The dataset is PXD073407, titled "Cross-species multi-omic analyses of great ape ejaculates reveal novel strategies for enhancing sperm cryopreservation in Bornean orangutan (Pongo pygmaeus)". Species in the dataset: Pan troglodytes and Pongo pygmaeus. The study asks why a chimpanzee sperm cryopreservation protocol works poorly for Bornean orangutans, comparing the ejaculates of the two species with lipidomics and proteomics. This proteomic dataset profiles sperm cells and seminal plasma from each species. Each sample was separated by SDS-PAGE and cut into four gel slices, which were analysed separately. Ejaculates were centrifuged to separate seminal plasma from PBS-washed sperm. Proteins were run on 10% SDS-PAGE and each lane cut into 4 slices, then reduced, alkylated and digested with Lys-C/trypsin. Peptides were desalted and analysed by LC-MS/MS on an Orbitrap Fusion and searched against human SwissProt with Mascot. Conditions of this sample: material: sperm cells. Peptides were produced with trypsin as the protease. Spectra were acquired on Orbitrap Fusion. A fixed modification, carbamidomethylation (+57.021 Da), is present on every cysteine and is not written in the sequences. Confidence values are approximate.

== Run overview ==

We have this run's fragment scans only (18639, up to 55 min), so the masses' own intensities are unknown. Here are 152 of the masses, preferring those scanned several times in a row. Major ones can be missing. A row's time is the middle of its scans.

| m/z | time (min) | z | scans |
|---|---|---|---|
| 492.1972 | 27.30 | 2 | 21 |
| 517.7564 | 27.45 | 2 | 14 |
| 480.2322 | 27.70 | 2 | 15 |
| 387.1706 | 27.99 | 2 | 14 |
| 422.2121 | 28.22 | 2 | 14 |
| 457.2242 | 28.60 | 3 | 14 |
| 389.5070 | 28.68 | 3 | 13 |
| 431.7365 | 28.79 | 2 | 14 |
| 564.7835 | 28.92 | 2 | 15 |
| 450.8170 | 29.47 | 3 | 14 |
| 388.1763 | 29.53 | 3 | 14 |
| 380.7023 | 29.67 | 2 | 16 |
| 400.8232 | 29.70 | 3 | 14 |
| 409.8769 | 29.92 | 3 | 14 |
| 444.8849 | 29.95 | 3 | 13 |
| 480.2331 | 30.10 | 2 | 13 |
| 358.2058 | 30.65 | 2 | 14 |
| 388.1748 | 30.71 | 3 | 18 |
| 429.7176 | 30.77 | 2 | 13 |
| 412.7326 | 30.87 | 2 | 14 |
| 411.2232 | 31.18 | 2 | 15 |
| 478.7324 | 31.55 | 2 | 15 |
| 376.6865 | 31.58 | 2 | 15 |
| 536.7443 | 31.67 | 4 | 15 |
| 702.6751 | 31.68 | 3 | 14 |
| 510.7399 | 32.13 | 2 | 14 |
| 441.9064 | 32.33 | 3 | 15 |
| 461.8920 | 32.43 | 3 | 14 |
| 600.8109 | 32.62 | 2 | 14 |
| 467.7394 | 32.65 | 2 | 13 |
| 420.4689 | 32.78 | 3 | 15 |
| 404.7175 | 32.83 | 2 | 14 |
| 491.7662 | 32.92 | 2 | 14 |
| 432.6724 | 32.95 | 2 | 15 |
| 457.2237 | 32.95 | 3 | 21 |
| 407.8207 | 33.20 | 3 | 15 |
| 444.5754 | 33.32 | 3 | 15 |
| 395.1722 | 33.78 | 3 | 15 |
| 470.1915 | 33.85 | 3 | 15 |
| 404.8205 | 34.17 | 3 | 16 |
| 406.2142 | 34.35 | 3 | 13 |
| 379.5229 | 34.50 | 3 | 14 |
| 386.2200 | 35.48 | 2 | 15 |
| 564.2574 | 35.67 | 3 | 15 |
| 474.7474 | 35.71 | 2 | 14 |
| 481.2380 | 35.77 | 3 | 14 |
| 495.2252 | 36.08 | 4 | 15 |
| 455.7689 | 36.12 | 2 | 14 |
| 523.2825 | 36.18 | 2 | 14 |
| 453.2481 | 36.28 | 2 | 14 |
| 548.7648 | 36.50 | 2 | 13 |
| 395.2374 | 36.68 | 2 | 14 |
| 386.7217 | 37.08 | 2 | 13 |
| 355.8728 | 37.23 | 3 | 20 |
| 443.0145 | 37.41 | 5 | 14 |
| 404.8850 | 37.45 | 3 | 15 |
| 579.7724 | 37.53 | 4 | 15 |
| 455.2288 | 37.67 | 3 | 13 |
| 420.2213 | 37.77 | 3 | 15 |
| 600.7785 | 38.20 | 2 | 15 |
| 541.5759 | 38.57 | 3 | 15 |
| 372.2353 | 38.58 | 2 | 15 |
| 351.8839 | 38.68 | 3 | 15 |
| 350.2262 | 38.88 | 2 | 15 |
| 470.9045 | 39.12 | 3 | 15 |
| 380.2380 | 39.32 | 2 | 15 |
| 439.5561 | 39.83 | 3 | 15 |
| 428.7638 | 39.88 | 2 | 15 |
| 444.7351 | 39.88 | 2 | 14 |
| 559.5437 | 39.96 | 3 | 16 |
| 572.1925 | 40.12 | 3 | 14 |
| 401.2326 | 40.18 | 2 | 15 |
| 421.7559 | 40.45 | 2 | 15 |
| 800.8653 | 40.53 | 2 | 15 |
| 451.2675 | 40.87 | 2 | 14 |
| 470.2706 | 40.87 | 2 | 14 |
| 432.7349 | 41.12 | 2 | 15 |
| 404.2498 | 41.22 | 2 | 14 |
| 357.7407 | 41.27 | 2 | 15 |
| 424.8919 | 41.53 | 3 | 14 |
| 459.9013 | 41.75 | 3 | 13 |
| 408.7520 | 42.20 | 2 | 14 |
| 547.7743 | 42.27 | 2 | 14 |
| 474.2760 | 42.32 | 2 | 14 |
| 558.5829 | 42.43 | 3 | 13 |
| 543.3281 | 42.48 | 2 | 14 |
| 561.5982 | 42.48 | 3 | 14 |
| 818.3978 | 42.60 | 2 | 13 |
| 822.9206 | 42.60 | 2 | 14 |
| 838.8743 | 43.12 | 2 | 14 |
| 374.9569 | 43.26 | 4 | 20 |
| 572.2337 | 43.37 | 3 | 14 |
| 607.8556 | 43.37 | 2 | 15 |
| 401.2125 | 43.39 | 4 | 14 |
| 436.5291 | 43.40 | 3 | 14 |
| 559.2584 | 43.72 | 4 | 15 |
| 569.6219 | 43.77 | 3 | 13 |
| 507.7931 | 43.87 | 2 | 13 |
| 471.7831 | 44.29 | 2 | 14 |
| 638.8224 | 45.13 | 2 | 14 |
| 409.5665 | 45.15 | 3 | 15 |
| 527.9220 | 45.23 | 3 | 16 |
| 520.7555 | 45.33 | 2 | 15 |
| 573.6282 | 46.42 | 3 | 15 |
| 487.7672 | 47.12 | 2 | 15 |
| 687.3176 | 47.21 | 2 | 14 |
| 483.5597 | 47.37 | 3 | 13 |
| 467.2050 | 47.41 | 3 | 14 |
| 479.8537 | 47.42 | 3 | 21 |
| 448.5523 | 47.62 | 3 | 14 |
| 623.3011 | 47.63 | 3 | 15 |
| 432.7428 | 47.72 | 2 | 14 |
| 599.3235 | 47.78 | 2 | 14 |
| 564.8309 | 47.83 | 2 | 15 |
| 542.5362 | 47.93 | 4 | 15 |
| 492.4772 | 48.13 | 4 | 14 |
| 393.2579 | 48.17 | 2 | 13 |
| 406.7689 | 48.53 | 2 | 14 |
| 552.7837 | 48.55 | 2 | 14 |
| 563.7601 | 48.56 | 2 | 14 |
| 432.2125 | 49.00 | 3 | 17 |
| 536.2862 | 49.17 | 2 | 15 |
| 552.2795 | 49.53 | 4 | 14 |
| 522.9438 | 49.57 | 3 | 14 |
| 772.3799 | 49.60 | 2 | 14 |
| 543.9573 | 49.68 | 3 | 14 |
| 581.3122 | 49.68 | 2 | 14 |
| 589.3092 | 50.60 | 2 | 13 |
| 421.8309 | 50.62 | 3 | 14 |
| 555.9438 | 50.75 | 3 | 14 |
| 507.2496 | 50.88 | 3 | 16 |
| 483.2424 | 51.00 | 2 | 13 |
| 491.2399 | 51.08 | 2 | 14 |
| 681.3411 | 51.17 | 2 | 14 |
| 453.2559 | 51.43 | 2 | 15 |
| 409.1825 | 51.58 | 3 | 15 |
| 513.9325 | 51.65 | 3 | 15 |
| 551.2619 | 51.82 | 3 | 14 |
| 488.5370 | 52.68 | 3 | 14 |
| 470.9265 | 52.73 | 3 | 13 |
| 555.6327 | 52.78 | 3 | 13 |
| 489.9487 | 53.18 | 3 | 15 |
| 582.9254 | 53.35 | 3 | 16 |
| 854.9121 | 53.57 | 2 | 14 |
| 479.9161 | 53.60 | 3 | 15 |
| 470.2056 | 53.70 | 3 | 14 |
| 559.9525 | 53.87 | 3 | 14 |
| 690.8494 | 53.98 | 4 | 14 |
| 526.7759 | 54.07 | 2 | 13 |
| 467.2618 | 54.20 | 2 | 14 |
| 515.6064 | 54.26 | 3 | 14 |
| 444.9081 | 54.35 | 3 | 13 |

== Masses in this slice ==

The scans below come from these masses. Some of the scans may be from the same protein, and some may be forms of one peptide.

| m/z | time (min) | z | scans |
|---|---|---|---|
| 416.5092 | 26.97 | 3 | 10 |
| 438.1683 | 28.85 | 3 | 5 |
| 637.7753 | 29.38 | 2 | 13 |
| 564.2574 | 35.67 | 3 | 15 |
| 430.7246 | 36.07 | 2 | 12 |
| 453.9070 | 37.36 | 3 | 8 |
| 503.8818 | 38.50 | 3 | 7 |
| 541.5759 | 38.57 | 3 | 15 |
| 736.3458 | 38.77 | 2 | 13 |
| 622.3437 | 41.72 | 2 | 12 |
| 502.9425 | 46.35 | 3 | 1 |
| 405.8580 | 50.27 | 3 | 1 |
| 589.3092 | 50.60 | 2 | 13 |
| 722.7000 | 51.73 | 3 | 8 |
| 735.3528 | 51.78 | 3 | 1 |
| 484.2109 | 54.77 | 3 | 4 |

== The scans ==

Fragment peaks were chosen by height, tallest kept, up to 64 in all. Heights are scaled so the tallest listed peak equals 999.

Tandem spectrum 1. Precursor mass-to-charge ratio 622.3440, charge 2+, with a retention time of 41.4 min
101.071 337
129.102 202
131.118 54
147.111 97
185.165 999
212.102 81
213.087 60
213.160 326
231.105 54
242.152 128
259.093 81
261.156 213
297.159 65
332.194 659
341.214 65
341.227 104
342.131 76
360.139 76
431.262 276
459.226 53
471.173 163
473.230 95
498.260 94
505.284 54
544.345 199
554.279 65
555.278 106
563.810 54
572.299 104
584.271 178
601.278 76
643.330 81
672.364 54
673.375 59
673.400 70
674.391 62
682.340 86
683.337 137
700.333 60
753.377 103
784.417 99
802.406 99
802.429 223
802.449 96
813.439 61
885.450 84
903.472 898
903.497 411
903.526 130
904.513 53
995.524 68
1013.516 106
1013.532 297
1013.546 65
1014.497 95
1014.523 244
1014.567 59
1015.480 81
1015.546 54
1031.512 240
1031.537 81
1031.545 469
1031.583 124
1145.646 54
Candidate peptides: {"VLQTEELVANK": 0.99}
Marked peaks:
mz,ion
101.071,immonium Q
129.102,y1-H2O
147.111,y1
185.165,a2
213.160,b2
242.152,int LQ
259.093,int EE
261.156,y2
332.194,y3
341.214,b3
342.131,int TEE-H2O
360.139,int TEE
431.262,y4
544.345,y5
554.279,b5-NH3
563.810,y10-H2O++
682.340,b6-H2O
784.417,y7-H2O
802.429,y7
813.439,b7
903.472,y8
1013.532,y9-H2O
1014.523,y9-NH3
1031.537,y9

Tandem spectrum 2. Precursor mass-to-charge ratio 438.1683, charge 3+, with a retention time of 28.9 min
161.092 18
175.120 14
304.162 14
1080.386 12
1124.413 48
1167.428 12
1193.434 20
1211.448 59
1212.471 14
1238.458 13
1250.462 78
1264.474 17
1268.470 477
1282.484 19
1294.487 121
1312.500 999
Candidate peptides: {"TSYQSSSTEER with a calcium ion in place of two protons (+37.947 Da); the site is not settled": 0.40}
Marked peaks:
mz,ion
161.092,a2
175.120,y1
304.162,y2
1124.413,y9
1193.434,y10-H2O
1211.448,y10
1312.500,precursor

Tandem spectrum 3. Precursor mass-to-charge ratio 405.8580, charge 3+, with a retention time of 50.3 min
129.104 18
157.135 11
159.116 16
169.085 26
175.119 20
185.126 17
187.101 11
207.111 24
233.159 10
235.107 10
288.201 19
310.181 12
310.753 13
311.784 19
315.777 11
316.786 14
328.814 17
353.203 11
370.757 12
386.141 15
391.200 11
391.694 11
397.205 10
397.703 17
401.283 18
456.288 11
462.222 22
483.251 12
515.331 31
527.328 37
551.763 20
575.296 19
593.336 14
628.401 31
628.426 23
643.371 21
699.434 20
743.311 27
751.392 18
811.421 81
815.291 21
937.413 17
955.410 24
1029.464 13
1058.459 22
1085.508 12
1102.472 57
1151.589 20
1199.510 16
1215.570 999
Candidate peptides: {"IFEGTNDILR plus a calcium ion in place of two protons (+37.947 Da), site not determined": 0.40}
Marked peaks:
mz,ion
175.119,y1
233.159,a2
288.201,y2
401.283,y3
815.291,b7
937.413,y8-H2O
955.410,y8
1102.472,y9

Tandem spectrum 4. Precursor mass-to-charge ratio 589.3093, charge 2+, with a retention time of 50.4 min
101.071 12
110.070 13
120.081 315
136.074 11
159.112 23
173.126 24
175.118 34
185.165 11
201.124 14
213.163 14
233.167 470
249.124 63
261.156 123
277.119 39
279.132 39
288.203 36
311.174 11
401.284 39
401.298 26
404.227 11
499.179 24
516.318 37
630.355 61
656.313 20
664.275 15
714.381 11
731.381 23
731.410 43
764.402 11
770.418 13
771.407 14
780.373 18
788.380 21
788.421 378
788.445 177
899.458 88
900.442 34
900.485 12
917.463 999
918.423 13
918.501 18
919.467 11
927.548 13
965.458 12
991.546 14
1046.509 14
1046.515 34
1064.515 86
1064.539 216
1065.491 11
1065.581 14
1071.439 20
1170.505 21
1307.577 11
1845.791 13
Candidate peptides: {"IFEGTNDILR": 0.99}
Marked peaks:
mz,ion
120.081,immonium F
175.118,y1
233.167,a2
249.124,int FE-CO
261.156,b2
277.119,int FE
288.203,y2
401.284,y3
516.318,y4
630.355,y5
714.381,y6-NH3
731.410,y6
770.418,y7-H2O
771.407,y7-NH3
788.421,y7
899.458,y8-H2O
900.442,y8-NH3
917.463,y8
1046.515,y9-H2O
1064.539,y9

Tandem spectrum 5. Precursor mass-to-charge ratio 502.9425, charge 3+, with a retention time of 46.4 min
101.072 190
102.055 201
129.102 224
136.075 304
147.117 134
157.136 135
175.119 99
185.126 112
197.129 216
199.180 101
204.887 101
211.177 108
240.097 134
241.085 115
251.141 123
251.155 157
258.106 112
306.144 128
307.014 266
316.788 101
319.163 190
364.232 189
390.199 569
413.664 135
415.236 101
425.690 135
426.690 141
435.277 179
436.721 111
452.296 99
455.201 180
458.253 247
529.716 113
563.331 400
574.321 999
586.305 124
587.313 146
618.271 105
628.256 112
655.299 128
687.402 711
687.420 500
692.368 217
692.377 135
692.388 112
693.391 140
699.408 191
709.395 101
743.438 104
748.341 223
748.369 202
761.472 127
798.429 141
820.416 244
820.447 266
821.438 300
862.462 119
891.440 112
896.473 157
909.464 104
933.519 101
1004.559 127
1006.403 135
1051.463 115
Candidate peptides: {"LHLAQEQLALAGDK": 0.99}
Marked peaks:
mz,ion
101.072,immonium Q
102.055,immonium E
129.102,y1-H2O
251.155,b2
319.163,y3
364.232,b3
390.199,y4
435.277,b4
458.253,b8-H2O++
563.331,b5
574.321,y6
687.402,y7
692.368,b6
798.429,y8-NH3
820.416,b7
933.519,b8
1004.559,b9

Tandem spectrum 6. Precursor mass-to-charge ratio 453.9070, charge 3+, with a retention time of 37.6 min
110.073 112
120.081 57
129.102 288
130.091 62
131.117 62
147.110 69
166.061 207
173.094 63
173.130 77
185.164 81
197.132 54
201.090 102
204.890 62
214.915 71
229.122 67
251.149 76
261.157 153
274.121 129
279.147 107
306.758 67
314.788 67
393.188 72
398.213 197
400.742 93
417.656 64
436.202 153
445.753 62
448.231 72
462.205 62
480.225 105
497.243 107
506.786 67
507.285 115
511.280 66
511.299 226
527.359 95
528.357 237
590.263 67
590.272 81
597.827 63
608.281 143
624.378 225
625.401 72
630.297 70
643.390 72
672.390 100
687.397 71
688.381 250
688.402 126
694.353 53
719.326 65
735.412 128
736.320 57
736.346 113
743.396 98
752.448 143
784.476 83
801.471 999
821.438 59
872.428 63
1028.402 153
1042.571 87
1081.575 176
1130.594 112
Candidate peptides: {"(+27.99)-HLGGSQQLLHNK": 0.85}
Marked peaks:
mz,ion
110.073,immonium H
129.102,y1-H2O
147.110,y1
166.061,b1
251.149,a2
261.157,y2
279.147,b2
393.188,b4
398.213,y3
448.231,precursor-NH3+++
462.205,b5-H2O
480.225,b5
511.299,y4
590.272,b6-H2O
597.827,y11++
608.281,b6
624.378,y5
735.412,y6-NH3
736.346,b7
752.448,y6
1081.575,y10

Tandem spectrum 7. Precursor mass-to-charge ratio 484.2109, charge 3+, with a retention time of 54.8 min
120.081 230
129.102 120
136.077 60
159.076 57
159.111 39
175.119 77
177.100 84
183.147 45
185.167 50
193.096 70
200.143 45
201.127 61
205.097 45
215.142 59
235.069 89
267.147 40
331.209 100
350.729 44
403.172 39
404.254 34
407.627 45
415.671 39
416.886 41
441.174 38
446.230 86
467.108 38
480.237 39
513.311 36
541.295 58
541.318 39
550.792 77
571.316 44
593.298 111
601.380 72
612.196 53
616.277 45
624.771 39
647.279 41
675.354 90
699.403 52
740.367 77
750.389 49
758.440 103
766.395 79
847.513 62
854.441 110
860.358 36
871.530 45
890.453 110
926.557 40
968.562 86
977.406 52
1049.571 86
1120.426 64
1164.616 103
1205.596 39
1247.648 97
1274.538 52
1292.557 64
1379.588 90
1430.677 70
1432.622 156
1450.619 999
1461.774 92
Candidate peptides: {"ASNTAEVFFDGVR plus a calcium ion in place of two protons (+37.947 Da), site not determined": 0.90}
Marked peaks:
mz,ion
120.081,immonium F
159.076,b2
175.119,y1
331.209,y3
446.230,y4
593.298,y5
612.196,b6
740.367,y6
1120.426,b10
1274.538,y11-H2O
1292.557,y11
1379.588,y12
1450.619,precursor

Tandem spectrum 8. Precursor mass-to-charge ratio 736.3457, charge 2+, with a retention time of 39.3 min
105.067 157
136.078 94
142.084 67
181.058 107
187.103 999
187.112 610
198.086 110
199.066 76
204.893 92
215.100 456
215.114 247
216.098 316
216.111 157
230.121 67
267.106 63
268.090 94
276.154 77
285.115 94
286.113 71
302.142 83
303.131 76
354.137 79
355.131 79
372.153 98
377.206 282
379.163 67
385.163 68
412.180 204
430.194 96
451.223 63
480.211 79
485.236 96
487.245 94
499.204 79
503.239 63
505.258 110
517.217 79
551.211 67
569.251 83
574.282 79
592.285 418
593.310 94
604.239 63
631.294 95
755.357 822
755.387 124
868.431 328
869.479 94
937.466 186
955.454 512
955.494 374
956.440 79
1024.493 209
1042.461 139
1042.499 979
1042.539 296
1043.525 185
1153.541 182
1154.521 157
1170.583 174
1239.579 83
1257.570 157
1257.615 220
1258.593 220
Candidate peptides: {"DVSQSSIYSQTEK": 0.99}
Marked peaks:
mz,ion
136.078,immonium Y
187.103,a2
198.086,int SQ-H2O
215.100,b2
216.098,int SQ
276.154,y2
377.206,y3
412.180,b4-H2O
430.194,b4
487.245,y4-H2O
499.204,b5-H2O
505.258,y4
517.217,b5
574.282,y5-H2O
592.285,y5
755.357,y6
868.431,y7
937.466,y8-H2O
955.454,y8
1024.493,y9-H2O
1042.499,y9
1153.541,y10-NH3
1170.583,y10
1239.579,y11-H2O
1257.615,y11

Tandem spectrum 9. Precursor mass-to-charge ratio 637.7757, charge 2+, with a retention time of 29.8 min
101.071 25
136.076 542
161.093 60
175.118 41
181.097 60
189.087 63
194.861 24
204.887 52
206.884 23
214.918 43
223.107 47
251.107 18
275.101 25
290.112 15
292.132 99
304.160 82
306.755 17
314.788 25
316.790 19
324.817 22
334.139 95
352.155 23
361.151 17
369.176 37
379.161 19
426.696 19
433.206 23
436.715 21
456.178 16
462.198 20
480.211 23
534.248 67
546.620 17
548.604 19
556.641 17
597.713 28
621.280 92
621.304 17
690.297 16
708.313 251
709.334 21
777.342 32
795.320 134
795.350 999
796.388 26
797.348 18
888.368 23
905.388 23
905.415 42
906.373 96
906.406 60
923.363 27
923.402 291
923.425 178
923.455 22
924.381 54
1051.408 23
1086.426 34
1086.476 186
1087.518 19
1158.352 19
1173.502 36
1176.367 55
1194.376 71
Candidate peptides: {"TSYQSSSTEER": 0.99}
Marked peaks:
mz,ion
101.071,immonium Q
136.076,immonium Y
161.093,a2
175.118,y1
189.087,b2
304.160,y2
334.139,b3-H2O
352.155,b3
361.151,int SYQ-H2O
379.161,int SYQ
433.206,y3
462.198,y8++
480.211,b4
534.248,y4
621.280,y5
690.297,y6-H2O
708.313,y6
777.342,y7-H2O
795.350,y7
905.388,y8-H2O
906.373,y8-NH3
923.402,y8
1086.476,y9
1173.502,y10

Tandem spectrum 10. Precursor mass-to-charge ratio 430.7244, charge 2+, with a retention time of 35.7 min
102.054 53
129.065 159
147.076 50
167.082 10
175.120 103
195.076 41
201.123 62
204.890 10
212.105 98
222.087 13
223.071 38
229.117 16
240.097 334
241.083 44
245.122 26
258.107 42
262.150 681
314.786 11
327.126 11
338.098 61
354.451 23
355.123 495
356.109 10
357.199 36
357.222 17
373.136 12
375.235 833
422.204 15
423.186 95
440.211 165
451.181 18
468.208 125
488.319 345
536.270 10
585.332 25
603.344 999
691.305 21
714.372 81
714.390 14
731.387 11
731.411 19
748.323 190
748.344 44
Candidate peptides: {"EQDLLSR": 0.99}
Marked peaks:
mz,ion
102.054,a1
175.120,y1
201.123,int LS
229.117,int DL
240.097,b2-H2O
241.083,b2-NH3
245.122,y2-NH3
258.107,b2
262.150,y2
355.123,b3-H2O
356.109,b3-NH3
357.199,y6-H2O++
357.222,y3-H2O
373.136,b3
375.235,y3
468.208,b4-H2O
488.319,y4
585.332,y5-H2O
603.344,y5
714.372,y6-NH3
731.411,y6

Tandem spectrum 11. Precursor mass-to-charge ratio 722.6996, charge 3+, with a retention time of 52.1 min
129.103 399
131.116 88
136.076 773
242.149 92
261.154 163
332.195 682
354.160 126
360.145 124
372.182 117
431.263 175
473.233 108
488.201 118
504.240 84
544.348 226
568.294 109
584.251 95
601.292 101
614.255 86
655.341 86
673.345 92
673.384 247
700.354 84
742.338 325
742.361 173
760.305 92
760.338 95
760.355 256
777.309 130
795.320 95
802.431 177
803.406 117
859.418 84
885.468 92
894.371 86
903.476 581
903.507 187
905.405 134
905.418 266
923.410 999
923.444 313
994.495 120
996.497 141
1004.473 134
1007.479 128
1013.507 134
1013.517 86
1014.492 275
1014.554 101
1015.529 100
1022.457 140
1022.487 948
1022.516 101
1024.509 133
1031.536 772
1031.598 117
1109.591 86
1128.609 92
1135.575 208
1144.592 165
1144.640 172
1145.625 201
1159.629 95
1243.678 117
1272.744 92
Against scan 1, the neutral mass is about 922.40 Da heavier. Recurring here: scan 1's y2, y3, y4, y5, y7, y8 and y9. Moved by the same mass: that scan's b2 to 1135.575 (b11 here).
Candidate peptides: {"KQGGSQSSYVLQTEELVANK": 0.99}
Marked peaks:
mz,ion
129.103,y1-H2O
136.076,immonium Y
242.149,int LQ
261.154,y2
332.195,y3
431.263,y4
488.201,int QTEE
544.348,y5
568.294,b11++
673.384,y6
742.338,b8-H2O
760.355,b8
802.431,y7
859.418,b16-H2O++
885.468,y8-H2O
903.476,y8
905.405,b9-H2O
923.410,b9
994.495,a10
1004.473,b10-H2O
1013.517,y9-H2O
1014.492,y9-NH3
1022.487,b10
1031.536,y9
1135.575,b11
1144.640,y10
1243.678,y11

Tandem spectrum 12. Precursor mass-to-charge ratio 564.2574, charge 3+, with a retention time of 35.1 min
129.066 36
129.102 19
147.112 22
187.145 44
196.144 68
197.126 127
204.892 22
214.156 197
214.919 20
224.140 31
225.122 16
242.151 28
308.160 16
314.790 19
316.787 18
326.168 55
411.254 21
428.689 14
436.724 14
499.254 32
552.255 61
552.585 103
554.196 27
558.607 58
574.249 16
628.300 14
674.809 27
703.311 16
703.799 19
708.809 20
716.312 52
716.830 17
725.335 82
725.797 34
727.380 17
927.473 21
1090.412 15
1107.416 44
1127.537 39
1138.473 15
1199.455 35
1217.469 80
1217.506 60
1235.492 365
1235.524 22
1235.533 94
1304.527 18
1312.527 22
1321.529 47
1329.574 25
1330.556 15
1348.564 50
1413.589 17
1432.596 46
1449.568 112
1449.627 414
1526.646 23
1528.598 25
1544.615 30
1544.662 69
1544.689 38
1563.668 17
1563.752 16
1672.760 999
Candidate peptides: {"QITIPSQEQEHSQK + a potassium ion in place of a proton (+37.956 Da) (site open)": 0.90}
Marked peaks:
mz,ion
129.102,y1-H2O
147.112,y1
214.156,a2
224.140,b2-H2O
225.122,b2-NH3
242.151,b2
326.168,b3-NH3
499.254,y4
628.300,y5
674.809,y11++
708.809,b12++
716.312,y12-H2O++
725.335,y12++
1138.473,y9
1217.506,y10-H2O
1235.492,y10
1312.527,b11-NH3
1329.574,b11
1330.556,y11-H2O
1348.564,y11
1432.596,y12-NH3
1449.627,y12
1526.646,b13-H2O
1544.662,b13
1544.689,y13-H2O

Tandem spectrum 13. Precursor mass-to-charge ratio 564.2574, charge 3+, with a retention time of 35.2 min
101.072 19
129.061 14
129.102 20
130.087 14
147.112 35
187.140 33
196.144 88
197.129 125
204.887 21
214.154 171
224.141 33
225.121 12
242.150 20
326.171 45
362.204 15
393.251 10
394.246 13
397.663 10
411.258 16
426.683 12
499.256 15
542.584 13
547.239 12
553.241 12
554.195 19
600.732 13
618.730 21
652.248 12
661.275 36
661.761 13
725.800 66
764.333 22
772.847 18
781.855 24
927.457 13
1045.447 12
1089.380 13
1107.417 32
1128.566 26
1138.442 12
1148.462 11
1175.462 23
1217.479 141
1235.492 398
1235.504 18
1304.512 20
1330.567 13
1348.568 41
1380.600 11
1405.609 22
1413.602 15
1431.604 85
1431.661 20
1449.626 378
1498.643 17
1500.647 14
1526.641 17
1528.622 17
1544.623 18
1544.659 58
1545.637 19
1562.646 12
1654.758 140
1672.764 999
The same precursor as scan 12 and at about the same time. A modification may sit on another residue here, which would move the fragments between the two sites. Recurring here: scan 12's b2, b13, y1, y4, y10, y11 and y12.
Candidate peptides: {"QITIPSQEQEHSQK with a calcium ion in place of two protons (+37.947 Da) (unlocalised)": 0.90}
Marked peaks:
mz,ion
101.072,a1
129.102,y1-H2O
130.087,y1-NH3
147.112,y1
214.154,a2
224.141,b2-H2O
225.121,b2-NH3
242.150,b2
326.171,b3-NH3
362.204,y3
397.663,y6++
499.256,y4
764.333,b13-NH3++
772.847,b13++
781.855,y13++
1138.442,y9
1217.479,y10-H2O
1235.492,y10
1330.567,y11-H2O
1348.568,y11
1431.604,y12-H2O
1449.626,y12
1526.641,b13-H2O
1544.659,b13

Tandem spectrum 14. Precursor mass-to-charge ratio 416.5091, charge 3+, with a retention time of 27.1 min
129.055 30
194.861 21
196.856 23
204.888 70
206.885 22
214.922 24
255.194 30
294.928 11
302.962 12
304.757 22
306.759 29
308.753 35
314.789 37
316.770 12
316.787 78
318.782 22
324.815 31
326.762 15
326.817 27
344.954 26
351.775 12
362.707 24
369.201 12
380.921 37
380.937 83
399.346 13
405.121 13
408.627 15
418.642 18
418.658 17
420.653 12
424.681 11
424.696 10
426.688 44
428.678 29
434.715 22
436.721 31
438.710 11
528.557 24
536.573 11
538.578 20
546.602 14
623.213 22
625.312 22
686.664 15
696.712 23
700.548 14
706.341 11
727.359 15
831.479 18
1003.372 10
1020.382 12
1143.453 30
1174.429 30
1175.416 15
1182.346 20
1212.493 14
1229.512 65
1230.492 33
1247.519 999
Candidate peptides: no confident match

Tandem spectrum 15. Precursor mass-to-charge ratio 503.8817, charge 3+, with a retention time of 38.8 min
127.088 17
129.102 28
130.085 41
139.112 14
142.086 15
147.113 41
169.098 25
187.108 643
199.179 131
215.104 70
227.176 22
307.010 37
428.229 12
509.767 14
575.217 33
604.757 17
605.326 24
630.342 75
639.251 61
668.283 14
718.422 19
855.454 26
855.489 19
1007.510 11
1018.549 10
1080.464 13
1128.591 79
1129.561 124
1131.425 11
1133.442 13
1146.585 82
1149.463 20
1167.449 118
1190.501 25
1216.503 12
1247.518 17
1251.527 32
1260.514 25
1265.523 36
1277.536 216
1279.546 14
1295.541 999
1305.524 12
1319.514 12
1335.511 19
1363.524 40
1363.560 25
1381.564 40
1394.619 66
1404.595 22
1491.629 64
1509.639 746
Candidate peptides: unidentified

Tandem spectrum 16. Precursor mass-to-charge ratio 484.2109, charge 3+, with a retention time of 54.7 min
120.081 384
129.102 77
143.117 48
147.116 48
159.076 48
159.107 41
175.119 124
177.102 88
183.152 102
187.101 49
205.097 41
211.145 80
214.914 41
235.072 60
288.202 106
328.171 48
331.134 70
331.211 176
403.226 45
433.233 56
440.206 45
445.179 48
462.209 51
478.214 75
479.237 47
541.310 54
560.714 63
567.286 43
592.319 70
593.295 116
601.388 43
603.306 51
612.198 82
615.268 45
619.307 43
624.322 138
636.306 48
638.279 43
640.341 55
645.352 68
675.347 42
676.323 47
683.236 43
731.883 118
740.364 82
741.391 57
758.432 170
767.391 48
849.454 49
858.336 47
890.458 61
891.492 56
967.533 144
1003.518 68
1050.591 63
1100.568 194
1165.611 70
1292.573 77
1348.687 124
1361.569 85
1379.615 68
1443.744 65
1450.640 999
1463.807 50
Same precursor as scan 7 and at about the same time. The peaks in common include scan 7's b2, b6, y1, y3, y5, y6, y11 and y12.
Candidate peptides: {"ASNTAEVFFDGVR plus a calcium ion in place of two protons (+37.947 Da), site not determined": 0.90}
Marked peaks:
mz,ion
120.081,immonium F
159.076,b2
175.119,y1
331.211,y3
478.214,precursor-H2O+++
593.295,y5
612.198,b6
638.279,y11-NH3++
740.364,y6
858.336,b8
1292.573,y11
1361.569,y12-H2O
1379.615,y12
1450.640,precursor

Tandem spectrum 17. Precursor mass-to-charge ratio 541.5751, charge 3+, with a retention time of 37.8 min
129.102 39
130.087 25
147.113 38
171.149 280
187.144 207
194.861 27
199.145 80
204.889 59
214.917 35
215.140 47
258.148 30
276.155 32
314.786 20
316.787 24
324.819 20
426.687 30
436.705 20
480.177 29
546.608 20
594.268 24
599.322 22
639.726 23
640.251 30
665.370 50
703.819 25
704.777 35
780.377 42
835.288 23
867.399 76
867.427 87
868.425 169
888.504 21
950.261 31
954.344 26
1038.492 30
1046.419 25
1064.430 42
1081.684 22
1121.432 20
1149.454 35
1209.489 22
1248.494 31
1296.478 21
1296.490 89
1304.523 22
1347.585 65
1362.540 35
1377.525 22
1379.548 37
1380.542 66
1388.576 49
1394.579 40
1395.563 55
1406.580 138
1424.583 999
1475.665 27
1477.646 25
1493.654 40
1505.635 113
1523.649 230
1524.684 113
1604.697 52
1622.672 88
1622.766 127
Candidate peptides: none found

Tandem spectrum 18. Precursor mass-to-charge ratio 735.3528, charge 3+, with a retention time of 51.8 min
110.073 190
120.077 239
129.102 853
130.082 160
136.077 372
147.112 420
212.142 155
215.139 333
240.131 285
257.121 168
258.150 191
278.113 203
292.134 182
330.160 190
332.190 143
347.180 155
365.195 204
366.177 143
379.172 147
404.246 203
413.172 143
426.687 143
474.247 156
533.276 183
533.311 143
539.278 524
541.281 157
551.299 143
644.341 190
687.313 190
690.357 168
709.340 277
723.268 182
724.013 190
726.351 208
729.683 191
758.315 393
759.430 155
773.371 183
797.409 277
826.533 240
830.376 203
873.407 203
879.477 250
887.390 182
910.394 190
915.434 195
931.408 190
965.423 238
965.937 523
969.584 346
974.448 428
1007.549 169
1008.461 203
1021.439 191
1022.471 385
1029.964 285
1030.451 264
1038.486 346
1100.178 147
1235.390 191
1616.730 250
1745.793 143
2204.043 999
Candidate peptides: {"KQGGSQSSYVLQTEELVANK with a potassium ion in place of a proton (+37.956 Da) (unlocalised)": 0.30}
Marked peaks:
mz,ion
120.077,b2-H2O++
129.102,y1-H2O
136.077,immonium Y
147.112,y1
240.131,b2-NH3
332.190,y3
729.683,precursor-NH3+++
887.390,b16++
965.937,y18-NH3++
974.448,y18++
1022.471,b10
1029.964,y19-NH3++
1038.486,y19++
2204.043,precursor

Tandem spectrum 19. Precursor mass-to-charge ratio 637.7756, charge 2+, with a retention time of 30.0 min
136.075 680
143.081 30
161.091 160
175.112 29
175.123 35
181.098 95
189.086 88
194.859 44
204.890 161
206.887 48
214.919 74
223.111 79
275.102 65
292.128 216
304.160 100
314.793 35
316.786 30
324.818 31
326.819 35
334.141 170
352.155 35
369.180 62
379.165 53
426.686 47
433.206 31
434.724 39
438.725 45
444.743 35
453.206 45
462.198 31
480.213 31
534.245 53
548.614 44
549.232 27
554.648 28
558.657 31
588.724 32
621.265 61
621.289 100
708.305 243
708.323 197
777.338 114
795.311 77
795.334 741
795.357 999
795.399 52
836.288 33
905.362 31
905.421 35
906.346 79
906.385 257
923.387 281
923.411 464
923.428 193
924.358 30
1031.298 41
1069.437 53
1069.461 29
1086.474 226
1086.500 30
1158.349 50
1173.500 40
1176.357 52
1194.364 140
Same precursor as scan 9 and at about the same time. The peaks in common include scan 9's y4, y5, y6, y7, y8, y8++, y9 and y10.
Candidate peptides: {"TSYQSSSTEER": 0.99}
Marked peaks:
mz,ion
136.075,immonium Y
161.091,a2
189.086,b2
292.128,int YQ
304.160,y2
334.141,b3-H2O
352.155,b3
379.165,int SYQ
433.206,y3
453.206,y8-H2O++
462.198,y8++
480.213,b4
534.245,y4
549.232,b5-H2O
621.289,y5
708.323,y6
777.338,y7-H2O
795.357,y7
906.385,y8-NH3
923.411,y8
1069.437,y9-NH3
1086.474,y9
1173.500,y10

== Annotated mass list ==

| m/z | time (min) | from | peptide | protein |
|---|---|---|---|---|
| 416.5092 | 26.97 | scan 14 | unknown | - |
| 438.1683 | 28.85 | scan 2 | TSYQSSSTEER + a calcium ion in place of two protons (+37.947 Da) (site open) (only a guess) | SEMG1, if the peptide is right |
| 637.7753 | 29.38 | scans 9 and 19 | TSYQSSSTEER | SEMG1 |
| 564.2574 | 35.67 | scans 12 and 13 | QITIPSQEQEHSQK, carrying a potassium ion in place of a proton (+37.956 Da) at an undetermined site | SEMG1 |
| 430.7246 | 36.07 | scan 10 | EQDLLSR | SEMG1 |
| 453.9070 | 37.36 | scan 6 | (+27.99)-HLGGSQQLLHNK | SEMG1 |
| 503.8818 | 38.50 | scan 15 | unknown | - |
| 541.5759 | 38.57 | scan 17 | unknown | - |
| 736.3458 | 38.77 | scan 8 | DVSQSSIYSQTEK | SEMG1 |
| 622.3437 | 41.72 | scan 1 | VLQTEELVANK | SEMG1 |
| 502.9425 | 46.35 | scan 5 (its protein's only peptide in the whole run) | LHLAQEQLALAGDK | PMFBP1 (rests on one peptide) |
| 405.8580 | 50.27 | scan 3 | IFEGTNDILR and a calcium ion in place of two protons (+37.947 Da), position not fixed by the fragments (only a guess) | Very long-chain specific acyl-CoA dehydrogenase, mitochondrial (A0A2J8KPY5), if the peptide is right |
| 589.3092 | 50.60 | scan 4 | IFEGTNDILR | Very long-chain specific acyl-CoA dehydrogenase, mitochondrial (A0A2J8KPY5) |
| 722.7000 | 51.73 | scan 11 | KQGGSQSSYVLQTEELVANK | SEMG1 |
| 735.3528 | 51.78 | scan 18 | KQGGSQSSYVLQTEELVANK with a potassium ion in place of a proton (+37.956 Da) (unlocalised) (only a guess) | SEMG1, if the peptide is right |
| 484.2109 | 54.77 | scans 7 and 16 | ASNTAEVFFDGVR + a calcium ion in place of two protons (+37.947 Da) (site open) | Very long-chain specific acyl-CoA dehydrogenase, mitochondrial (A0A2J8KPY5) |

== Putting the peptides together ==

- Scans 1, 6, 8, 9, 10, 11, 12, 13 and 19: 7 peptides of Semenogelin I isoform a preproprotein (SEMG1, A4K2P2). These scans cover residues 99-110, 186-205, 286-296, 389-402, 608-620 and 654-660 of its 702 residues. Scans 2 and 18 may belong here too.
- Scans 4, 7 and 16: 2 peptides of Very long-chain specific acyl-CoA dehydrogenase, mitochondrial (CK820_G0036837, A0A2J8KPY5). These scans cover residues 336-348 and 492-501 of its 687 residues. Scan 3 may belong here too.